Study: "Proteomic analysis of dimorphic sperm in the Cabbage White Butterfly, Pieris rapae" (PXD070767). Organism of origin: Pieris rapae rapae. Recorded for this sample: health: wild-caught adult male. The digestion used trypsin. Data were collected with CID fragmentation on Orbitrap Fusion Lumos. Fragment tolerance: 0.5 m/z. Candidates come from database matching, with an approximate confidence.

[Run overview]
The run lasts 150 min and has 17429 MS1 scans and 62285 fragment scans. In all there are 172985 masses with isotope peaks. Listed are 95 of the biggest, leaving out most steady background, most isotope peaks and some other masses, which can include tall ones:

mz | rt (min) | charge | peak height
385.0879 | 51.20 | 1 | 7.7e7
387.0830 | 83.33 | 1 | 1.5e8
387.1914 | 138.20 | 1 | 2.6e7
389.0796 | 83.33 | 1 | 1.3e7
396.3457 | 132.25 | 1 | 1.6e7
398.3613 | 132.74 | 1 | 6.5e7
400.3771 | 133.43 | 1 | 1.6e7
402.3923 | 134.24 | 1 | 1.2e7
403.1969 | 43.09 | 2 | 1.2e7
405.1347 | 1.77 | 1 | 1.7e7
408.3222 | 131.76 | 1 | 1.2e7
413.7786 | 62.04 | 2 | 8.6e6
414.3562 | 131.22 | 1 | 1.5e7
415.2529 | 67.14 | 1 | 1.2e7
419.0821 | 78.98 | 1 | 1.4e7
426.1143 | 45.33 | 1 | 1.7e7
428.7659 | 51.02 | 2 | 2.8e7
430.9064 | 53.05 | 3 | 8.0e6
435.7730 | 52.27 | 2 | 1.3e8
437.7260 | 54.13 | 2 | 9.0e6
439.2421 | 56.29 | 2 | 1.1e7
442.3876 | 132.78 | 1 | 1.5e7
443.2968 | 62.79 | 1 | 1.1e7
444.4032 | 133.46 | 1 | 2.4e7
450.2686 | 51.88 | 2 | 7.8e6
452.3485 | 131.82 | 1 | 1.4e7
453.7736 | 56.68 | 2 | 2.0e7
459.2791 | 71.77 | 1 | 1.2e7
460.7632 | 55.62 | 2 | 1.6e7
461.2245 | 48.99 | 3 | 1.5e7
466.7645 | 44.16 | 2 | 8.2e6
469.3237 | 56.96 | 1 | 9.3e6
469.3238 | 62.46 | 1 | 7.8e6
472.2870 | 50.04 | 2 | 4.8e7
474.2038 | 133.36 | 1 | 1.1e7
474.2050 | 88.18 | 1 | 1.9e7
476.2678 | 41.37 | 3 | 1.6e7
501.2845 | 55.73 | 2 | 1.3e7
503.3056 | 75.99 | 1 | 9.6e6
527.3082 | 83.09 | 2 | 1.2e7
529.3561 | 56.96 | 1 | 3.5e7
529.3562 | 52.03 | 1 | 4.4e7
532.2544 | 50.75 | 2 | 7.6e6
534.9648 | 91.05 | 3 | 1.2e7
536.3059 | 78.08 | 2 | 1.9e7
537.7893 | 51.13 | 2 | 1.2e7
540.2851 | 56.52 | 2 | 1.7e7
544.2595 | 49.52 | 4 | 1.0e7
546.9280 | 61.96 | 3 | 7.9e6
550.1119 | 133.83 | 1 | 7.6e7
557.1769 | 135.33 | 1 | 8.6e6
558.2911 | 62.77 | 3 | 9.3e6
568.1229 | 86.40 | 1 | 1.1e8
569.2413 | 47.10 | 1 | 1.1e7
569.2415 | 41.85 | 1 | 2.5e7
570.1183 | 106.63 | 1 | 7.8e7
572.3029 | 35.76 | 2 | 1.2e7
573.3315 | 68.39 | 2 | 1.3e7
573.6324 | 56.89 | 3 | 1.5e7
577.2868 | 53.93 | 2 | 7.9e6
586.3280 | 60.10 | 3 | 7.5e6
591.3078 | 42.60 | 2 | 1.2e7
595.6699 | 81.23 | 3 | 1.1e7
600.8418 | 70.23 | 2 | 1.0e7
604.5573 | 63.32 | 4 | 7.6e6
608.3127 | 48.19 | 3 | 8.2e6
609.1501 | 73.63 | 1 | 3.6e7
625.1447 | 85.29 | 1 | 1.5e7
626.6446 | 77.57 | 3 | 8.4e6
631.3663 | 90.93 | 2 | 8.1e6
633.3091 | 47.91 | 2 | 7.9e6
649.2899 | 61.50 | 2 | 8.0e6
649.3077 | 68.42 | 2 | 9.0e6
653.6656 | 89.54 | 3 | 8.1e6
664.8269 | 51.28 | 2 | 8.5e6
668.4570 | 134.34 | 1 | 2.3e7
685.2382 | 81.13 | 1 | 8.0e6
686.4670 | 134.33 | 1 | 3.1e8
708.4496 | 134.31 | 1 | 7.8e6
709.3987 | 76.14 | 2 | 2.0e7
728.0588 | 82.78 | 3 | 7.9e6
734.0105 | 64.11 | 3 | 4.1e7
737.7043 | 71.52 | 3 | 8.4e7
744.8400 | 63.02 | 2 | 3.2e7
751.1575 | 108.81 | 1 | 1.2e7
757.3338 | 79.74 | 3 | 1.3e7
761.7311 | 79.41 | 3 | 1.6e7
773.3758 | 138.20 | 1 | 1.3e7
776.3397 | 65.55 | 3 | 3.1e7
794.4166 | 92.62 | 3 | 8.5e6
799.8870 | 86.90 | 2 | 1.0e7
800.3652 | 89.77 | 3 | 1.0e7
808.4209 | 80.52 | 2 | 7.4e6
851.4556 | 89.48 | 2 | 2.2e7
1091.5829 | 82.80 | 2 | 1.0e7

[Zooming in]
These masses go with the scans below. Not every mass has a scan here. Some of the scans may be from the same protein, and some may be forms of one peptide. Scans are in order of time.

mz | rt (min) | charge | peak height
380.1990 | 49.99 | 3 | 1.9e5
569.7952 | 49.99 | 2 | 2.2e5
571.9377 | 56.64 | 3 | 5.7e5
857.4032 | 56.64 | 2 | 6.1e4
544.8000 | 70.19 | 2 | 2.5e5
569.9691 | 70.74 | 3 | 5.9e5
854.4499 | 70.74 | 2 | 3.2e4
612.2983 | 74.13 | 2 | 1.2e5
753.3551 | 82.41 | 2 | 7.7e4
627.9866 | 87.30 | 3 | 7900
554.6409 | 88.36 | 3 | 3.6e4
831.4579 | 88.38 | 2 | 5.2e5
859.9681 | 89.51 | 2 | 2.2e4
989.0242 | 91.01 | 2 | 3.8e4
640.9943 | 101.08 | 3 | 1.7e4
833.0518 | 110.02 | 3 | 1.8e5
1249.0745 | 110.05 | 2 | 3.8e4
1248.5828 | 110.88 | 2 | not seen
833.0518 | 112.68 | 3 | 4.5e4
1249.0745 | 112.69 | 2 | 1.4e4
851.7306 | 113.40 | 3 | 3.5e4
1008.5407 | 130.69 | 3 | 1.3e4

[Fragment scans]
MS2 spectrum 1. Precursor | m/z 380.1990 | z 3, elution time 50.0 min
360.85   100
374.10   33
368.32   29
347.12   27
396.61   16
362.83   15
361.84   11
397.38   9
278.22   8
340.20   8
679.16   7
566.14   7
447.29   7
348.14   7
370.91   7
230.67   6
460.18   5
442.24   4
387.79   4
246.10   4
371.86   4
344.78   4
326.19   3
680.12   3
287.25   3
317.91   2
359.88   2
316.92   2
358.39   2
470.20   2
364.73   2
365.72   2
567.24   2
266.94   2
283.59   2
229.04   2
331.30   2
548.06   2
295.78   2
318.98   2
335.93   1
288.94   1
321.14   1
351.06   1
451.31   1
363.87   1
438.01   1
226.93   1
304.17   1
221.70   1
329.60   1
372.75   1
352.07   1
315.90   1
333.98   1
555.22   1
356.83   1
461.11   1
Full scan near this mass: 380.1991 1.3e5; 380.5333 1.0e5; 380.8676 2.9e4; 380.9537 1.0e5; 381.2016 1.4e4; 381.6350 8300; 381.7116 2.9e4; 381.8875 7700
Likeliest peptide: DHTPDLLTAR - very strong
From: Peptidase S1 domain-containing protein (PMACD_LOCUS9080, A0A821TLF8, Pieris macdunnoughi)
Identified fragments: y2 (246.10) | y3 (347.12) | y4 (460.18) | y4++ (230.67) | y5++ (287.25) | y6++ (344.78) | b5 (566.14) | b6 (679.16) | b6++ (340.20) | b7++ (396.61) | b8++ (447.29) | y4-H2O (442.24) | y5-H2O++ (278.22) | precursor-H2O+++ (374.10) | y4 M+1 (461.11) | b5 M+1 (567.24) | b6 M+1 (680.12)

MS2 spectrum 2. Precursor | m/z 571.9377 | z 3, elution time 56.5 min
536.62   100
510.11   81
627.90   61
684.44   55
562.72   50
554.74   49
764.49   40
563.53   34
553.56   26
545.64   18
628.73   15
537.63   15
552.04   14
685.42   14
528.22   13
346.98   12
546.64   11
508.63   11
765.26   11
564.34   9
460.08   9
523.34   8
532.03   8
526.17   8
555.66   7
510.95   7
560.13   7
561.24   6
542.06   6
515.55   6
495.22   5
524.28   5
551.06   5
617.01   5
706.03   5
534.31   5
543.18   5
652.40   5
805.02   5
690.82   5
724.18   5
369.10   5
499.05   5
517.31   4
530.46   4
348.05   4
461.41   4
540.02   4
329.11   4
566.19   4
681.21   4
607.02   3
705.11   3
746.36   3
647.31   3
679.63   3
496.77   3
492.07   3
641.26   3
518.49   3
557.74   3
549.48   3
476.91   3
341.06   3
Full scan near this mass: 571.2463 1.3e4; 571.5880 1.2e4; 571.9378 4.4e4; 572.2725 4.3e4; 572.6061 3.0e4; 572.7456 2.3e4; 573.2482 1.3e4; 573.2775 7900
Likeliest peptide: DAC(cam)LFDAGAPAVQHNK - strong
From: a variant or close relative of Peptidase S1 domain-containing protein (PMACD_LOCUS9080, A0A821TLF8, Pieris macdunnoughi)
Identified fragments: y4 (526.17) | y11++ (554.74) | y12++ (627.90) | y13++ (684.44) | y14++ (764.49) | b3 (346.98) | b4 (460.08) | b10++ or y14+++ (510.11)

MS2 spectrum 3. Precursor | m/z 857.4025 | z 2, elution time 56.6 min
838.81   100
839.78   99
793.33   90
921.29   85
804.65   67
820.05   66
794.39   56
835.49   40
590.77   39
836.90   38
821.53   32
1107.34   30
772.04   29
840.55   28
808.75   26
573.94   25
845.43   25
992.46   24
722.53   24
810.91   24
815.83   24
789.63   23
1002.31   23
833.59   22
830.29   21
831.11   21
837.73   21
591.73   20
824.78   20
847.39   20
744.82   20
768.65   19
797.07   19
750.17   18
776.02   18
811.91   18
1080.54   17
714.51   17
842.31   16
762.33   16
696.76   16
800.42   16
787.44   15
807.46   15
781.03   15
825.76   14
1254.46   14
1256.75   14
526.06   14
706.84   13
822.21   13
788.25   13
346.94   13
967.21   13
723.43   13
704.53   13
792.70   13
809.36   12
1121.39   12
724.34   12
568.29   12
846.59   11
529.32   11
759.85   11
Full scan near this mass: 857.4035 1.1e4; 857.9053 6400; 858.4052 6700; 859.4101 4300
Likeliest peptide: DAC(cam)LFDAGAPAVQHNK - very strong
From: a variant or close relative of Peptidase S1 domain-containing protein (PMACD_LOCUS9080, A0A821TLF8, Pieris macdunnoughi)
Identified fragments: y4 (526.06) | y10 (992.46) | y11 (1107.34) | y12 (1254.46) | b3 (346.94) | y8-NH3 (847.39) | y7 or b7 (793.33) | y9 or b9 (921.29)

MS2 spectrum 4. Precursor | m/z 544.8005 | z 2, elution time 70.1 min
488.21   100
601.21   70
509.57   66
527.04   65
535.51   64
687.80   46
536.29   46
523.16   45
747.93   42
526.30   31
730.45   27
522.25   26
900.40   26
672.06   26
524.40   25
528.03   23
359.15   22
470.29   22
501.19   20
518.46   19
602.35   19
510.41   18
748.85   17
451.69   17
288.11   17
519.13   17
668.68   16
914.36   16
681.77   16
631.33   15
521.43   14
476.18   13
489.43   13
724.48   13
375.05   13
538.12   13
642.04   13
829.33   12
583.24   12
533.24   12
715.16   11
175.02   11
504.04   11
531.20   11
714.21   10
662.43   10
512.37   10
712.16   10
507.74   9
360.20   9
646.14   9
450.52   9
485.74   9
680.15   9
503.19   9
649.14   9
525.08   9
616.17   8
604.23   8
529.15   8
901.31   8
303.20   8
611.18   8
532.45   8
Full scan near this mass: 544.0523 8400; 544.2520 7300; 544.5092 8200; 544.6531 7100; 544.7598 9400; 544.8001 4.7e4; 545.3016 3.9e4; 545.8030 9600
Likeliest peptide: STADLIEAIR - very strong
From: Peptidase S1 domain-containing protein (PMACD_LOCUS9080, A0A821TLF8, Pieris macdunnoughi)
Identified fragments: y1 (175.02) | y2 (288.11) | y3 (359.15) | y4 (488.21) | y7 (829.33) | y8 (900.40) | y9++ (501.19) | b4 (375.05) | b9 (914.36) | b6-H2O or y5-H2O (583.24) | y5 or b6 (601.21) | precursor-H2O++ (535.51) | y8 M+1 (901.31)

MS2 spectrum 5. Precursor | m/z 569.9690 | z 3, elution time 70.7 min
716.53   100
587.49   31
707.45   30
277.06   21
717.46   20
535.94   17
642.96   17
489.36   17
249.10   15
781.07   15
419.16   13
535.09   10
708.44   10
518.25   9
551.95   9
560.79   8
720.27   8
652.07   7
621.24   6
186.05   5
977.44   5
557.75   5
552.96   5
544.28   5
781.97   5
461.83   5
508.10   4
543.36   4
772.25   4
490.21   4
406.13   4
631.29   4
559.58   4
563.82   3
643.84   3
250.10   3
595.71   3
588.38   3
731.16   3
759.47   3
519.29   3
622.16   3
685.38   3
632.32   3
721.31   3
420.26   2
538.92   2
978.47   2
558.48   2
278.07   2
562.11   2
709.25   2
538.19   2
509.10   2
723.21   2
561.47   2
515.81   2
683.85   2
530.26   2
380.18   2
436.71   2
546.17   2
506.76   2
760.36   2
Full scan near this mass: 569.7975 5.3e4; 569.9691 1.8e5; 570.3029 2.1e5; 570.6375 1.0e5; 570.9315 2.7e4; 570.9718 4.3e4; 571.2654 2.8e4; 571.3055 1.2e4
Likeliest peptide: FEEEPVPHADIALLK - very strong
From: Peptidase S1 domain-containing protein (PMACD_LOCUS9080, A0A821TLF8, Pieris macdunnoughi)
Identified fragments: y9 (977.44) | y9++ (489.36) | y10++ (538.92) | y11++ (587.49) | y13++ (716.53) | y14++ (781.07) | b2 (277.06) | b3 (406.13) | b4 (535.09) | b6 (731.16) | y12-H2O++ (642.96) | y13-H2O++ (707.45) | a2 (249.10) | y9 M+1 (978.47)

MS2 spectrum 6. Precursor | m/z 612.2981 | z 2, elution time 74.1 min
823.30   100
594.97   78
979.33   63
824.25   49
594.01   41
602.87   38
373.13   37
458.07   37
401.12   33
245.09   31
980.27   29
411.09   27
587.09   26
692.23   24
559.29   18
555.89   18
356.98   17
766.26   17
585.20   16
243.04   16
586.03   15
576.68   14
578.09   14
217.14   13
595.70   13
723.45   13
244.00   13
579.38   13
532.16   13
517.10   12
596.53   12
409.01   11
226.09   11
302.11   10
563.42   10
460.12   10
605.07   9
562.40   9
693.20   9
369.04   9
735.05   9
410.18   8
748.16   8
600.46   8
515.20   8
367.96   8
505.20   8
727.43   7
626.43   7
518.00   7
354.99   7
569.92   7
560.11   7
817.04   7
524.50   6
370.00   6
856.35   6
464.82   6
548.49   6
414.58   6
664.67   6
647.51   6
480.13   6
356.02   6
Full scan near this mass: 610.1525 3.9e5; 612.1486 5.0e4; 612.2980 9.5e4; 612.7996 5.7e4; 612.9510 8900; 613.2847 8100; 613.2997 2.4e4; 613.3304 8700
Likeliest peptide: LMGVMSFGPER - very strong
From: Peptidase S1 domain-containing protein (PMACD_LOCUS9080, A0A821TLF8, Pieris macdunnoughi)
Identified fragments: y4 (458.07) | y5 (605.07) | y6 (692.23) | y7 (823.30) | y9 (979.33) | y10++ (555.89) | b2 (245.09) | b3 (302.11) | b5 (532.16) | b7 (766.26) | a2 (217.14) | a4 (373.13) | y3 or b4 (401.12) | precursor-H2O++ (602.87) | y6 M+1 (693.20) | y7 M+1 (824.25) | y9 M+1 (980.27)

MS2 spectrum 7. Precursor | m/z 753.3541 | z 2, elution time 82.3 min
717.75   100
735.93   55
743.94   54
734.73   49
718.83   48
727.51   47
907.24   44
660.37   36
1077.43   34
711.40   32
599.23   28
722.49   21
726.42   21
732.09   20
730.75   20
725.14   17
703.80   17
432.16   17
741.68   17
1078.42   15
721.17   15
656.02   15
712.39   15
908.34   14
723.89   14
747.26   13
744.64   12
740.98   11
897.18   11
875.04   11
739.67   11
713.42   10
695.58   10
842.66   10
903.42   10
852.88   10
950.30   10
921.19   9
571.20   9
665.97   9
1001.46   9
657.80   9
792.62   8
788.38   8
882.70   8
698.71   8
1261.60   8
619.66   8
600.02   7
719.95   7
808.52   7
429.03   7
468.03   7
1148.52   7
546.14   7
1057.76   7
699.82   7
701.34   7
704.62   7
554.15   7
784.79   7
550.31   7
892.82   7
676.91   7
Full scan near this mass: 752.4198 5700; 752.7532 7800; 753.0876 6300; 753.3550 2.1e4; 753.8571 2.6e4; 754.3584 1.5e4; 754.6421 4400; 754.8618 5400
Likeliest peptide: ADLEGLC(cam)SDLWAR - very strong
From: Hypoxia up-regulated protein 1 (PIBRA_LOCUS1885, A0A9P0X4S3, Pieris brassicae)
Identified fragments: y3 (432.16) | y6 (747.26) | y7 (907.24) | y9 (1077.43) | y12++ (717.75) | b4 (429.03) | b6 (599.23) | b5-H2O (468.03) | a6 (571.20) | y5 or y11++ (660.37) | precursor-H2O++ (743.94) | y7 M+1 (908.34) | y9 M+1 (1078.42)

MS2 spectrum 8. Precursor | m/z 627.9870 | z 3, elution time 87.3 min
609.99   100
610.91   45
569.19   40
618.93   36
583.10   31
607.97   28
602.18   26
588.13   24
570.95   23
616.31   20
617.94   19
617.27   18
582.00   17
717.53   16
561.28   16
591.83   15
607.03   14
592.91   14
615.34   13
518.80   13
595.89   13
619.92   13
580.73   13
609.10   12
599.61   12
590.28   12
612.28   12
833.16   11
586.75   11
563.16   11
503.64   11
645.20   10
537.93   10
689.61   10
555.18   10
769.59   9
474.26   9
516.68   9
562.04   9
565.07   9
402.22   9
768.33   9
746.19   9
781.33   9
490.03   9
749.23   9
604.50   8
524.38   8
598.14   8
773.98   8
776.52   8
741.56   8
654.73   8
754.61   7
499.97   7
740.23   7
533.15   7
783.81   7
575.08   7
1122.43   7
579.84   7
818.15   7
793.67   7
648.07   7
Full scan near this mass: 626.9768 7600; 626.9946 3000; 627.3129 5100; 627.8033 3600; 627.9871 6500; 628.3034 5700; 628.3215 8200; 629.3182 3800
Likeliest peptide: EPYSQSFVVVTGWGAVR - weak
From: Peptidase S1 domain-containing protein (PMACD_LOCUS9080, A0A821TLF8, Pieris macdunnoughi), if the peptide is right
Identified fragments: y4 (402.22) | y6 (645.20) | y11++ (595.89) | b10++ (569.19) | b11++ (618.93) | b12++ (648.07) | b14++ (769.59) | y5 or b5-NH3 (588.13)

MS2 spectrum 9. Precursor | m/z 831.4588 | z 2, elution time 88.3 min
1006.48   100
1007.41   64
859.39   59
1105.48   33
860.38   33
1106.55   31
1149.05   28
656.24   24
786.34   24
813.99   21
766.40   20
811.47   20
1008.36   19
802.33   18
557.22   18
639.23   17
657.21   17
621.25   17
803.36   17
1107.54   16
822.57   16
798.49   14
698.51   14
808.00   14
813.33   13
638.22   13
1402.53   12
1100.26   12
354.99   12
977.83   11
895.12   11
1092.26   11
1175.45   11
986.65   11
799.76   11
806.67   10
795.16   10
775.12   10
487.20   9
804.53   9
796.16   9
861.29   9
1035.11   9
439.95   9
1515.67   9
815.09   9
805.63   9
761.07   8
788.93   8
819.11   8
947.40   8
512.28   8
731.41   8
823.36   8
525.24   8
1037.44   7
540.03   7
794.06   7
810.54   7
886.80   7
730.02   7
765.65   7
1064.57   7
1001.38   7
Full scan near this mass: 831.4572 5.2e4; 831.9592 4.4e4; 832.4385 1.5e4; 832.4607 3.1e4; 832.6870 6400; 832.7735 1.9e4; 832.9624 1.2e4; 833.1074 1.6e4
Likeliest peptide: LSENLVFGSDINLIK - very strong
From: Peptidase S1 domain-containing protein (PMACD_LOCUS9080, A0A821TLF8, Pieris macdunnoughi)
Identified fragments: y4 (487.20) | y7 (802.33) | y8 (859.39) | y9 (1006.48) | y10 (1105.48) | y13++ (731.41) | y14++ (775.12) | b5 (557.22) | b6 (656.24) | b9 (947.40) | b11 (1175.45) | b13 (1402.53) | b14 (1515.67) | b6-H2O (638.22) | b6-NH3 (639.23) | b7-NH3 (786.34) | precursor-H2O++ (822.57) | y9 M+1 (1007.41)

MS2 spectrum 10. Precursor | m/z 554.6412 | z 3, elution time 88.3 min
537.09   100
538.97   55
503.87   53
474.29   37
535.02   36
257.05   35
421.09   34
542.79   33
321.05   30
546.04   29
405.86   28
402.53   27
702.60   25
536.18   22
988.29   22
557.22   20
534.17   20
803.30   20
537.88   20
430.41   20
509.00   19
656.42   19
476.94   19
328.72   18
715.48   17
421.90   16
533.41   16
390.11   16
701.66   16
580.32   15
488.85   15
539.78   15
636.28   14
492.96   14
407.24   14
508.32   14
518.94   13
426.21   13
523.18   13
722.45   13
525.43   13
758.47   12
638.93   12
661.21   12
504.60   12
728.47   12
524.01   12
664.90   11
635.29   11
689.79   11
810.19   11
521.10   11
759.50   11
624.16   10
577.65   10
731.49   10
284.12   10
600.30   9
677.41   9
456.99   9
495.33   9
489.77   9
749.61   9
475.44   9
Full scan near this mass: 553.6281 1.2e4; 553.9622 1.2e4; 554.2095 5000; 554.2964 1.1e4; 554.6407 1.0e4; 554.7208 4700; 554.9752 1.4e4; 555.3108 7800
The same neutral mass as scan 9, in a different charge state and at about the same time. Shared peaks include that scan's b5, b6 and y13++.
Likeliest peptide: LSENLVFGSDINLIK - strong
From: Peptidase S1 domain-containing protein (PMACD_LOCUS9080, A0A821TLF8, Pieris macdunnoughi)
Identified fragments: y5 (600.30) | y6 (715.48) | y8++ (430.41) | y9++ (503.87) | y13++ (731.49) | b5 (557.22) | b6 (656.42) | b7 (803.30) | b7++ (402.53) | b9++ (474.29) | b14++ (758.47) | b4-H2O (426.21)

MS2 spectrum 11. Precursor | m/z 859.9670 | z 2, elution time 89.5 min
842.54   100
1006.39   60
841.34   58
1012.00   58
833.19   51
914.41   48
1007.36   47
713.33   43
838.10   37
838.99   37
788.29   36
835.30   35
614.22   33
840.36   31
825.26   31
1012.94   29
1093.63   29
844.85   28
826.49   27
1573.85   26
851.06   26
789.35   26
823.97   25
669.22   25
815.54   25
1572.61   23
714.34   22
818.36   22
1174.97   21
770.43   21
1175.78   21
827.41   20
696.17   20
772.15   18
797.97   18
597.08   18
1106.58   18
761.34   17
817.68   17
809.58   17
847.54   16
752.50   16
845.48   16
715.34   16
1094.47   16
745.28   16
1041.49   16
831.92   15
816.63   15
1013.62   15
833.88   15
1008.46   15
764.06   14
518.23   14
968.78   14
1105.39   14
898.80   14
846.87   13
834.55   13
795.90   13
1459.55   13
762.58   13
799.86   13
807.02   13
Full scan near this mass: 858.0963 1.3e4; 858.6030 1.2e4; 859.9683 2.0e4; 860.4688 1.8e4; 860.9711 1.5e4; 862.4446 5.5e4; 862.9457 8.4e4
Likeliest peptide: (cam)-LSENLVFGSDINLIK - very weak
From: Peptidase S1 domain-containing protein (PMACD_LOCUS9080, A0A821TLF8, Pieris macdunnoughi), if the peptide is right
Identified fragments: y9 (1006.39) | y10 (1105.39) | b5 (614.22) | b6 (713.33) | b13 (1459.55) | b14 (1572.61) | b5-NH3 (597.08) | b6-NH3 (696.17) | precursor-H2O++ (851.06) | b6 M+1 (714.34) | y9 M+1 (1007.36)

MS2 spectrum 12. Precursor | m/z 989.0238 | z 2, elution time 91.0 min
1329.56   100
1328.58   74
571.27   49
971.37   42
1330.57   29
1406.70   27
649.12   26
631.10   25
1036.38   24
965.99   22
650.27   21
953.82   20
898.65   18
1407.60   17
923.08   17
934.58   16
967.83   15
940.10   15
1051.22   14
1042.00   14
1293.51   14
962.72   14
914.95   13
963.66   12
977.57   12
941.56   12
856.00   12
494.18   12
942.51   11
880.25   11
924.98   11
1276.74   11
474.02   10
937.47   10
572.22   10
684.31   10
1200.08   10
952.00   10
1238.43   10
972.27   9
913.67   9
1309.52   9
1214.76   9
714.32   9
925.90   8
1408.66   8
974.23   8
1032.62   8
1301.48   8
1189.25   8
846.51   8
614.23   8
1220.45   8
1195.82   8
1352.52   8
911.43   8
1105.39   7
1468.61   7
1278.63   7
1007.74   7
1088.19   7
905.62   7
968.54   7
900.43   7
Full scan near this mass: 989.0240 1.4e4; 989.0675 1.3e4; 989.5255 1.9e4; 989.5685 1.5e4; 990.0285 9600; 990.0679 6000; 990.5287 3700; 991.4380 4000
Likeliest peptide: GYVETVPQLQVIGVGFDR - strong
From: Hypoxia up-regulated protein 1 (PIBRA_LOCUS1885, A0A9P0X4S3, Pieris brassicae)
Identified fragments: y4 (494.18) | y12 (1328.58) | y13++ (714.32) | b6 (649.12) | b6-H2O (631.10) | b12-H2O (1309.52) | a8 (846.51)

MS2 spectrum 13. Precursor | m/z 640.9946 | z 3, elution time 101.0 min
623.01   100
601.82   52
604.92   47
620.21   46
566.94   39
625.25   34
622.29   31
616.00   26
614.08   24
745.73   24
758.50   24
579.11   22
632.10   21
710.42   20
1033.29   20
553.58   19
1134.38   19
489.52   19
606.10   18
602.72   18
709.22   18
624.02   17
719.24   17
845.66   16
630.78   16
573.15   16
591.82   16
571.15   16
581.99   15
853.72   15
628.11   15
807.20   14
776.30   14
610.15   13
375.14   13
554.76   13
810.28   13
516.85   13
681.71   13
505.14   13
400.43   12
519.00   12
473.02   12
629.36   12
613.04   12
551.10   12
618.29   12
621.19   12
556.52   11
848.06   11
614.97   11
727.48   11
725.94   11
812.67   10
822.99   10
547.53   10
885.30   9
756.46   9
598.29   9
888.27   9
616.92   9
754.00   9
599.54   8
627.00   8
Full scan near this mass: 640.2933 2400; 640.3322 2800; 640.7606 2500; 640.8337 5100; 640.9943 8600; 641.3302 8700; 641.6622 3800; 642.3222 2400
Likeliest peptide: ETALNNLEAFVVDVQMK - strong
From: Hypoxia up-regulated protein 1 (PIBRA_LOCUS1885, A0A9P0X4S3, Pieris brassicae)
Identified fragments: y4 (505.14) | y5 (620.21) | y6 (719.24) | y9++ (519.00) | y13++ (754.00) | b7 (756.46) | b8 (885.30) | b11++ (601.82) | b14++ (758.50) | b6-H2O (625.25) | y5 M+1 (621.19)

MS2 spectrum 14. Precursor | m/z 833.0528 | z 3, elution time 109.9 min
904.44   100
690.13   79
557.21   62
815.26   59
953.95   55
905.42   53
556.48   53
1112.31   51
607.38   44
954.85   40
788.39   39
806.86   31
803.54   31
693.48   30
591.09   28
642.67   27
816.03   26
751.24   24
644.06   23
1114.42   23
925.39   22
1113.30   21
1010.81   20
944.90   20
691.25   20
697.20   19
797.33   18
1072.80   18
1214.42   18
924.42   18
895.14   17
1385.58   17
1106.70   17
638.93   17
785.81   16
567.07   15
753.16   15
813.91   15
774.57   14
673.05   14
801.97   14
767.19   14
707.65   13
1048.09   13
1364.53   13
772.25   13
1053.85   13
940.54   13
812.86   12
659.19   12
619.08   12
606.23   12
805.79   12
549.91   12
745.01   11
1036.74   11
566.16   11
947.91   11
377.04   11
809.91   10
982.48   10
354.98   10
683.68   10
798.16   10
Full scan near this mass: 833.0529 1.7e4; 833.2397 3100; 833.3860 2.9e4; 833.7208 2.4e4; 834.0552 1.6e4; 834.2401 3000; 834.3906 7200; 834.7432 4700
Likeliest peptide: DAYQLVN(deam)GFQFTPDFFC(cam)ASLR - strong
From: Peptidase S1 domain-containing protein (PMACD_LOCUS9080, A0A821TLF8, Pieris macdunnoughi)
Identified fragments: y5 (606.23) | y6 (753.16) | y6++ (377.04) | y9 (1112.31) | y9++ (556.48) | y10++ (607.38) | y12++ (745.01) | y15++ (904.44) | y16++ (953.95) | y17++ (1010.81) | b5 (591.09) | b6 (690.13) | b11++ (642.67) | b12 (1385.58) | b12++ (693.48) | b6 M+1 (691.25) | y9 M+1 (1113.30)

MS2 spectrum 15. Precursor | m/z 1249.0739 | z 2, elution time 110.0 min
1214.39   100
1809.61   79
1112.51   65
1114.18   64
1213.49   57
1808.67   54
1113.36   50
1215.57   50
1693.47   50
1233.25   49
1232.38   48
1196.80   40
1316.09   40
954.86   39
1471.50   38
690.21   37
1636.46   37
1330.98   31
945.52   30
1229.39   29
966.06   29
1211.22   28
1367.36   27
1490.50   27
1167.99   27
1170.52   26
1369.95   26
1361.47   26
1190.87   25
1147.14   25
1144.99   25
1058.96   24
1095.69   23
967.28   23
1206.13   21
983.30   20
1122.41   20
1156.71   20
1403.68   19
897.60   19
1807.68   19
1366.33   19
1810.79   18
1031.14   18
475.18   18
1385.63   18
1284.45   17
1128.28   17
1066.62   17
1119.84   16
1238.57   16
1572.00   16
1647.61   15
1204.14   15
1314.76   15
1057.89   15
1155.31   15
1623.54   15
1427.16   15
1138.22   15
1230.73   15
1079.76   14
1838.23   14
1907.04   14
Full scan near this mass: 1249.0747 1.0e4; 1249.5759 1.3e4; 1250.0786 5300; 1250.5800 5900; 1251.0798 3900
The same neutral mass as scan 14, at another charge and at about the same time. A modification may sit on another residue here, which would move the fragments between the two sites. Recurring here: scan 14's b6, b12 and y9.
Likeliest peptide: DAYQLVNGFQ(deam)FTPDFFC(cam)ASLR - weak / DAYQLVN(deam)GFQFTPDFFC(cam)ASLR - very weak
From: Peptidase S1 domain-containing protein (PMACD_LOCUS9080, A0A821TLF8, Pieris macdunnoughi), if the peptide is right
Identified fragments (best match): y9 (1112.51) | y10 (1213.49) | y13 (1636.46) | y14 (1693.47) | y15 (1807.68) | b6 (690.21) | b11 (1284.45) | b12 (1385.63) | y19-H2O++ (1147.14) | y9 M+1 (1113.36)

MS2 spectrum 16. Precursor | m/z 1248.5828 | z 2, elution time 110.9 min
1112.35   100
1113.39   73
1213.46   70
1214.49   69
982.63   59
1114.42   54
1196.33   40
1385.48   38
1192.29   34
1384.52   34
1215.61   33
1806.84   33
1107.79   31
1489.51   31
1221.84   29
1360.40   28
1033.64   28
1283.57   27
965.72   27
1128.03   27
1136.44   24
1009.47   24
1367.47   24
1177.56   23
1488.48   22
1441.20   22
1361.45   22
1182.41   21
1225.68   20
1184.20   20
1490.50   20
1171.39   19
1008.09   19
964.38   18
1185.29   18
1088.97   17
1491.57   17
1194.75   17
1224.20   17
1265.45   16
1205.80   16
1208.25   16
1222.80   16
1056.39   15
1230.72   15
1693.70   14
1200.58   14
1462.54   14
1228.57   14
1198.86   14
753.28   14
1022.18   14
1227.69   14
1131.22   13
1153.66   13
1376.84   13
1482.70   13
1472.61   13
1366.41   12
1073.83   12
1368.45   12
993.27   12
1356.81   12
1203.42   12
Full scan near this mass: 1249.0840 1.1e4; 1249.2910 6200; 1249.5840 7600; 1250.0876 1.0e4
Likeliest peptide: DAYQLVNGFQFTPDFFC(cam)ASLR - strong
From: Peptidase S1 domain-containing protein (PMACD_LOCUS9080, A0A821TLF8, Pieris macdunnoughi)
Identified fragments: y6 (753.28) | y9 (1112.35) | y10 (1213.46) | y11 (1360.40) | y12 (1488.48) | y15 (1806.84) | b10 (1136.44) | b11 (1283.57) | b12 (1384.52) | b11-H2O (1265.45) | b12-H2O (1366.41) | b12-NH3 (1367.47) | y9 M+1 (1113.39) | y11 M+1 (1361.45) | b12-NH3 M+1 (1368.45)

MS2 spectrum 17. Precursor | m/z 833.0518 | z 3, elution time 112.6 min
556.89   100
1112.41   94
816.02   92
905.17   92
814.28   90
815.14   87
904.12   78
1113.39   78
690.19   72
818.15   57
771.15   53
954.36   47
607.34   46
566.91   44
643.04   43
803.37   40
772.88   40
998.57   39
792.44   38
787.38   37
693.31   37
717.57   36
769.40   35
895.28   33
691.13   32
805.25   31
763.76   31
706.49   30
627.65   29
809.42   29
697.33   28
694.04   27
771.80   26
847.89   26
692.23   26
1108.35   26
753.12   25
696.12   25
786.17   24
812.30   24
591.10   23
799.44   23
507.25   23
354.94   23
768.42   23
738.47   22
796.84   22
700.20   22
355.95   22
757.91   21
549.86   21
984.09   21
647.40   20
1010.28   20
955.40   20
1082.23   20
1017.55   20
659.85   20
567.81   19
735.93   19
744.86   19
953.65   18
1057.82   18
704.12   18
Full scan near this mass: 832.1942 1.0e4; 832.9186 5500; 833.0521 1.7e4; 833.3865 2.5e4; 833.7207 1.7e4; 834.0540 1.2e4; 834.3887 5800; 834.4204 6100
Same precursor as scan 14, but 3 min later. Shared peaks include scan 14's b6, b11++, b12++, y9, y9++, y10++, y12++ and y16++.
Likeliest peptide: DAYQLVN(deam)GFQFTPDFFC(cam)ASLR - strong
From: Peptidase S1 domain-containing protein (PMACD_LOCUS9080, A0A821TLF8, Pieris macdunnoughi)
Identified fragments: y9 (1112.41) | y9++ (556.89) | y10++ (607.34) | y12++ (744.86) | y16++ (954.36) | b5 (591.10) | b6 (690.19) | b7 (805.25) | b11++ (643.04) | b12++ (693.31) | b14++ (799.44) | b17-H2O++ (1017.55) | b6 M+1 (691.13) | y9 M+1 (1113.39)

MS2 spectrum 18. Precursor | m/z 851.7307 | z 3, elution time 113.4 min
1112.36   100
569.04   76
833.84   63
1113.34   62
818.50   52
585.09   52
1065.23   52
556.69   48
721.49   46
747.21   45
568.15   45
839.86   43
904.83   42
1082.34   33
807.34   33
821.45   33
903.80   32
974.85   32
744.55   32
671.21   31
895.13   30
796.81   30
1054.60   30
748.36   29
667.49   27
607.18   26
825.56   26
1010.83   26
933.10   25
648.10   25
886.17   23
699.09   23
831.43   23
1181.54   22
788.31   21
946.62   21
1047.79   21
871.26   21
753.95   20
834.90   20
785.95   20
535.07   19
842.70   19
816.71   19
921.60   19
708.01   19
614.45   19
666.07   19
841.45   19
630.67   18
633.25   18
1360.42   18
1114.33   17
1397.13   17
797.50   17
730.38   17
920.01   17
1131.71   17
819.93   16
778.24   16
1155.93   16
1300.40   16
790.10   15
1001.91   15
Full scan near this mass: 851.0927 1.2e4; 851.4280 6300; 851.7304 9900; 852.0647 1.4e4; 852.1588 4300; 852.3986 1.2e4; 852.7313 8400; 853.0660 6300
Likeliest peptide: (cam)-DAYQLVNGFQFTPDFFC(cam)ASLR - very weak
From: Peptidase S1 domain-containing protein (PMACD_LOCUS9080, A0A821TLF8, Pieris macdunnoughi), if the peptide is right
Identified fragments: y9 (1112.36) | y9++ (556.69) | y10++ (607.18) | y11 (1360.42) | y12++ (744.55) | y13++ (818.50) | y15++ (903.80) | y19++ (1155.93) | b4 (535.07) | b5 (648.10) | b6 (747.21) | b9 (1065.23) | b11++ (671.21) | b12++ (721.49) | b16++ (974.85) | b17++ (1054.60) | y9 M+1 (1113.34)

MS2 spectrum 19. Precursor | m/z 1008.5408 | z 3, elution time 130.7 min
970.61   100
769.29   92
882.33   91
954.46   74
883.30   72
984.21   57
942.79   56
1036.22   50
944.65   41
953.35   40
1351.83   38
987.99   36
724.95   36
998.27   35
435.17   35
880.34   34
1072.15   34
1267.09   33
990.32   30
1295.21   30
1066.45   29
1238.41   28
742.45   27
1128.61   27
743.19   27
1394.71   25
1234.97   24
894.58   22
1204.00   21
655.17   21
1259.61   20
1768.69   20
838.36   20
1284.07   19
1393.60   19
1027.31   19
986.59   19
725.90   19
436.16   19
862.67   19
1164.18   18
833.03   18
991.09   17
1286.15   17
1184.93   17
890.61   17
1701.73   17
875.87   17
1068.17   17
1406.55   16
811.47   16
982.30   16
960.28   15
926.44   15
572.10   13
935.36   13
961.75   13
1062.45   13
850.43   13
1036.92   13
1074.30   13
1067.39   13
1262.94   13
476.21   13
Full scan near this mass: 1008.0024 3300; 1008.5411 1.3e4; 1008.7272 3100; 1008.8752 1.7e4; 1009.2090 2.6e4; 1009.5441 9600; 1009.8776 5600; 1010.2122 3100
Likeliest peptide: EAASLAGLNVLQLINDYTAIAINYGIFR - strong
From: Hypoxia up-regulated protein 1 (PIBRA_LOCUS1885, A0A9P0X4S3, Pieris brassicae)
Identified fragments: y3 (435.17) | y5 (655.17) | y6 (769.29) | y7 (882.33) | y8 (953.35) | y9 (1066.45) | y11 (1238.41) | b10 (926.44) | b14 (1393.60) | b20++ (1036.22) | b23++ (1184.93) | b24++ (1267.09) | b25++ (1295.21) | b26++ (1351.83) | b19-H2O++ (970.61) | b21-H2O++ (1062.45) | b25-H2O++ (1286.15) | y9 M+1 (1067.39)

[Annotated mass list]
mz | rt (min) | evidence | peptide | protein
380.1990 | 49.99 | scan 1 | DHTPDLLTAR | Peptidase S1 domain-containing protein (A0A821TLF8)
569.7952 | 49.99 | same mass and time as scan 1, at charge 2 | DHTPDLLTAR | Peptidase S1 domain-containing protein (A0A821TLF8)
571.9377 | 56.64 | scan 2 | DAC(cam)LFDAGAPAVQHNK | a variant or close relative of Peptidase S1 domain-containing protein (A0A821TLF8)
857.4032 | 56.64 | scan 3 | DAC(cam)LFDAGAPAVQHNK | a variant or close relative of Peptidase S1 domain-containing protein (A0A821TLF8)
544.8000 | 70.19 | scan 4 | STADLIEAIR | Peptidase S1 domain-containing protein (A0A821TLF8)
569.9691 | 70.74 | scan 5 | FEEEPVPHADIALLK | Peptidase S1 domain-containing protein (A0A821TLF8)
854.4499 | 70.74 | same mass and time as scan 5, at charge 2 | FEEEPVPHADIALLK | Peptidase S1 domain-containing protein (A0A821TLF8)
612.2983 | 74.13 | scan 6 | LMGVMSFGPER | Peptidase S1 domain-containing protein (A0A821TLF8)
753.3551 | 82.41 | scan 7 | ADLEGLC(cam)SDLWAR | Hypoxia up-regulated protein 1 (A0A9P0X4S3)
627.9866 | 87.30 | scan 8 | EPYSQSFVVVTGWGAVR (uncertain) | Peptidase S1 domain-containing protein (A0A821TLF8), if the peptide is right
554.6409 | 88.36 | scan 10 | LSENLVFGSDINLIK | Peptidase S1 domain-containing protein (A0A821TLF8)
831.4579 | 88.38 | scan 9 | LSENLVFGSDINLIK | Peptidase S1 domain-containing protein (A0A821TLF8)
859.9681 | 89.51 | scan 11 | (cam)-LSENLVFGSDINLIK (only a guess) | Peptidase S1 domain-containing protein (A0A821TLF8), if the peptide is right
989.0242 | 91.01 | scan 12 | GYVETVPQLQVIGVGFDR | Hypoxia up-regulated protein 1 (A0A9P0X4S3)
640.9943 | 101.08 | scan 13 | ETALNNLEAFVVDVQMK | Hypoxia up-regulated protein 1 (A0A9P0X4S3)
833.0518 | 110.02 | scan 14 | DAYQLVN(deam)GFQFTPDFFC(cam)ASLR | Peptidase S1 domain-containing protein (A0A821TLF8)
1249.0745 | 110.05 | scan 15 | DAYQLVNGFQ(deam)FTPDFFC(cam)ASLR (uncertain) | Peptidase S1 domain-containing protein (A0A821TLF8), if the peptide is right
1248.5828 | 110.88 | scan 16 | DAYQLVNGFQFTPDFFC(cam)ASLR | Peptidase S1 domain-containing protein (A0A821TLF8)
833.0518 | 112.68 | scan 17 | DAYQLVN(deam)GFQFTPDFFC(cam)ASLR | Peptidase S1 domain-containing protein (A0A821TLF8)
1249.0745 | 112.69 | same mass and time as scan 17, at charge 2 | DAYQLVN(deam)GFQFTPDFFC(cam)ASLR | Peptidase S1 domain-containing protein (A0A821TLF8)
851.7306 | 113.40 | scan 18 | (cam)-DAYQLVNGFQFTPDFFC(cam)ASLR (only a guess) | Peptidase S1 domain-containing protein (A0A821TLF8), if the peptide is right
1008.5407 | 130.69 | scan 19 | EAASLAGLNVLQLINDYTAIAINYGIFR | Hypoxia up-regulated protein 1 (A0A9P0X4S3)

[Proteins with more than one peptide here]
- Scans 1, 2, 3, 4, 5, 6, 9, 10, 14, 16 and 17: 7 peptides of Peptidase S1 domain-containing protein (PMACD_LOCUS9080, A0A821TLF8, Pieris macdunnoughi) or of its close relatives. Scans 8, 11, 15 and 18 may belong here too.
- Scans 7, 12, 13 and 19: 4 peptides of Hypoxia up-regulated protein 1 (PIBRA_LOCUS1885, A0A9P0X4S3, Pieris brassicae). These scans cover residues 183-210, 247-264, 338-350 and 667-683 of its 905 residues.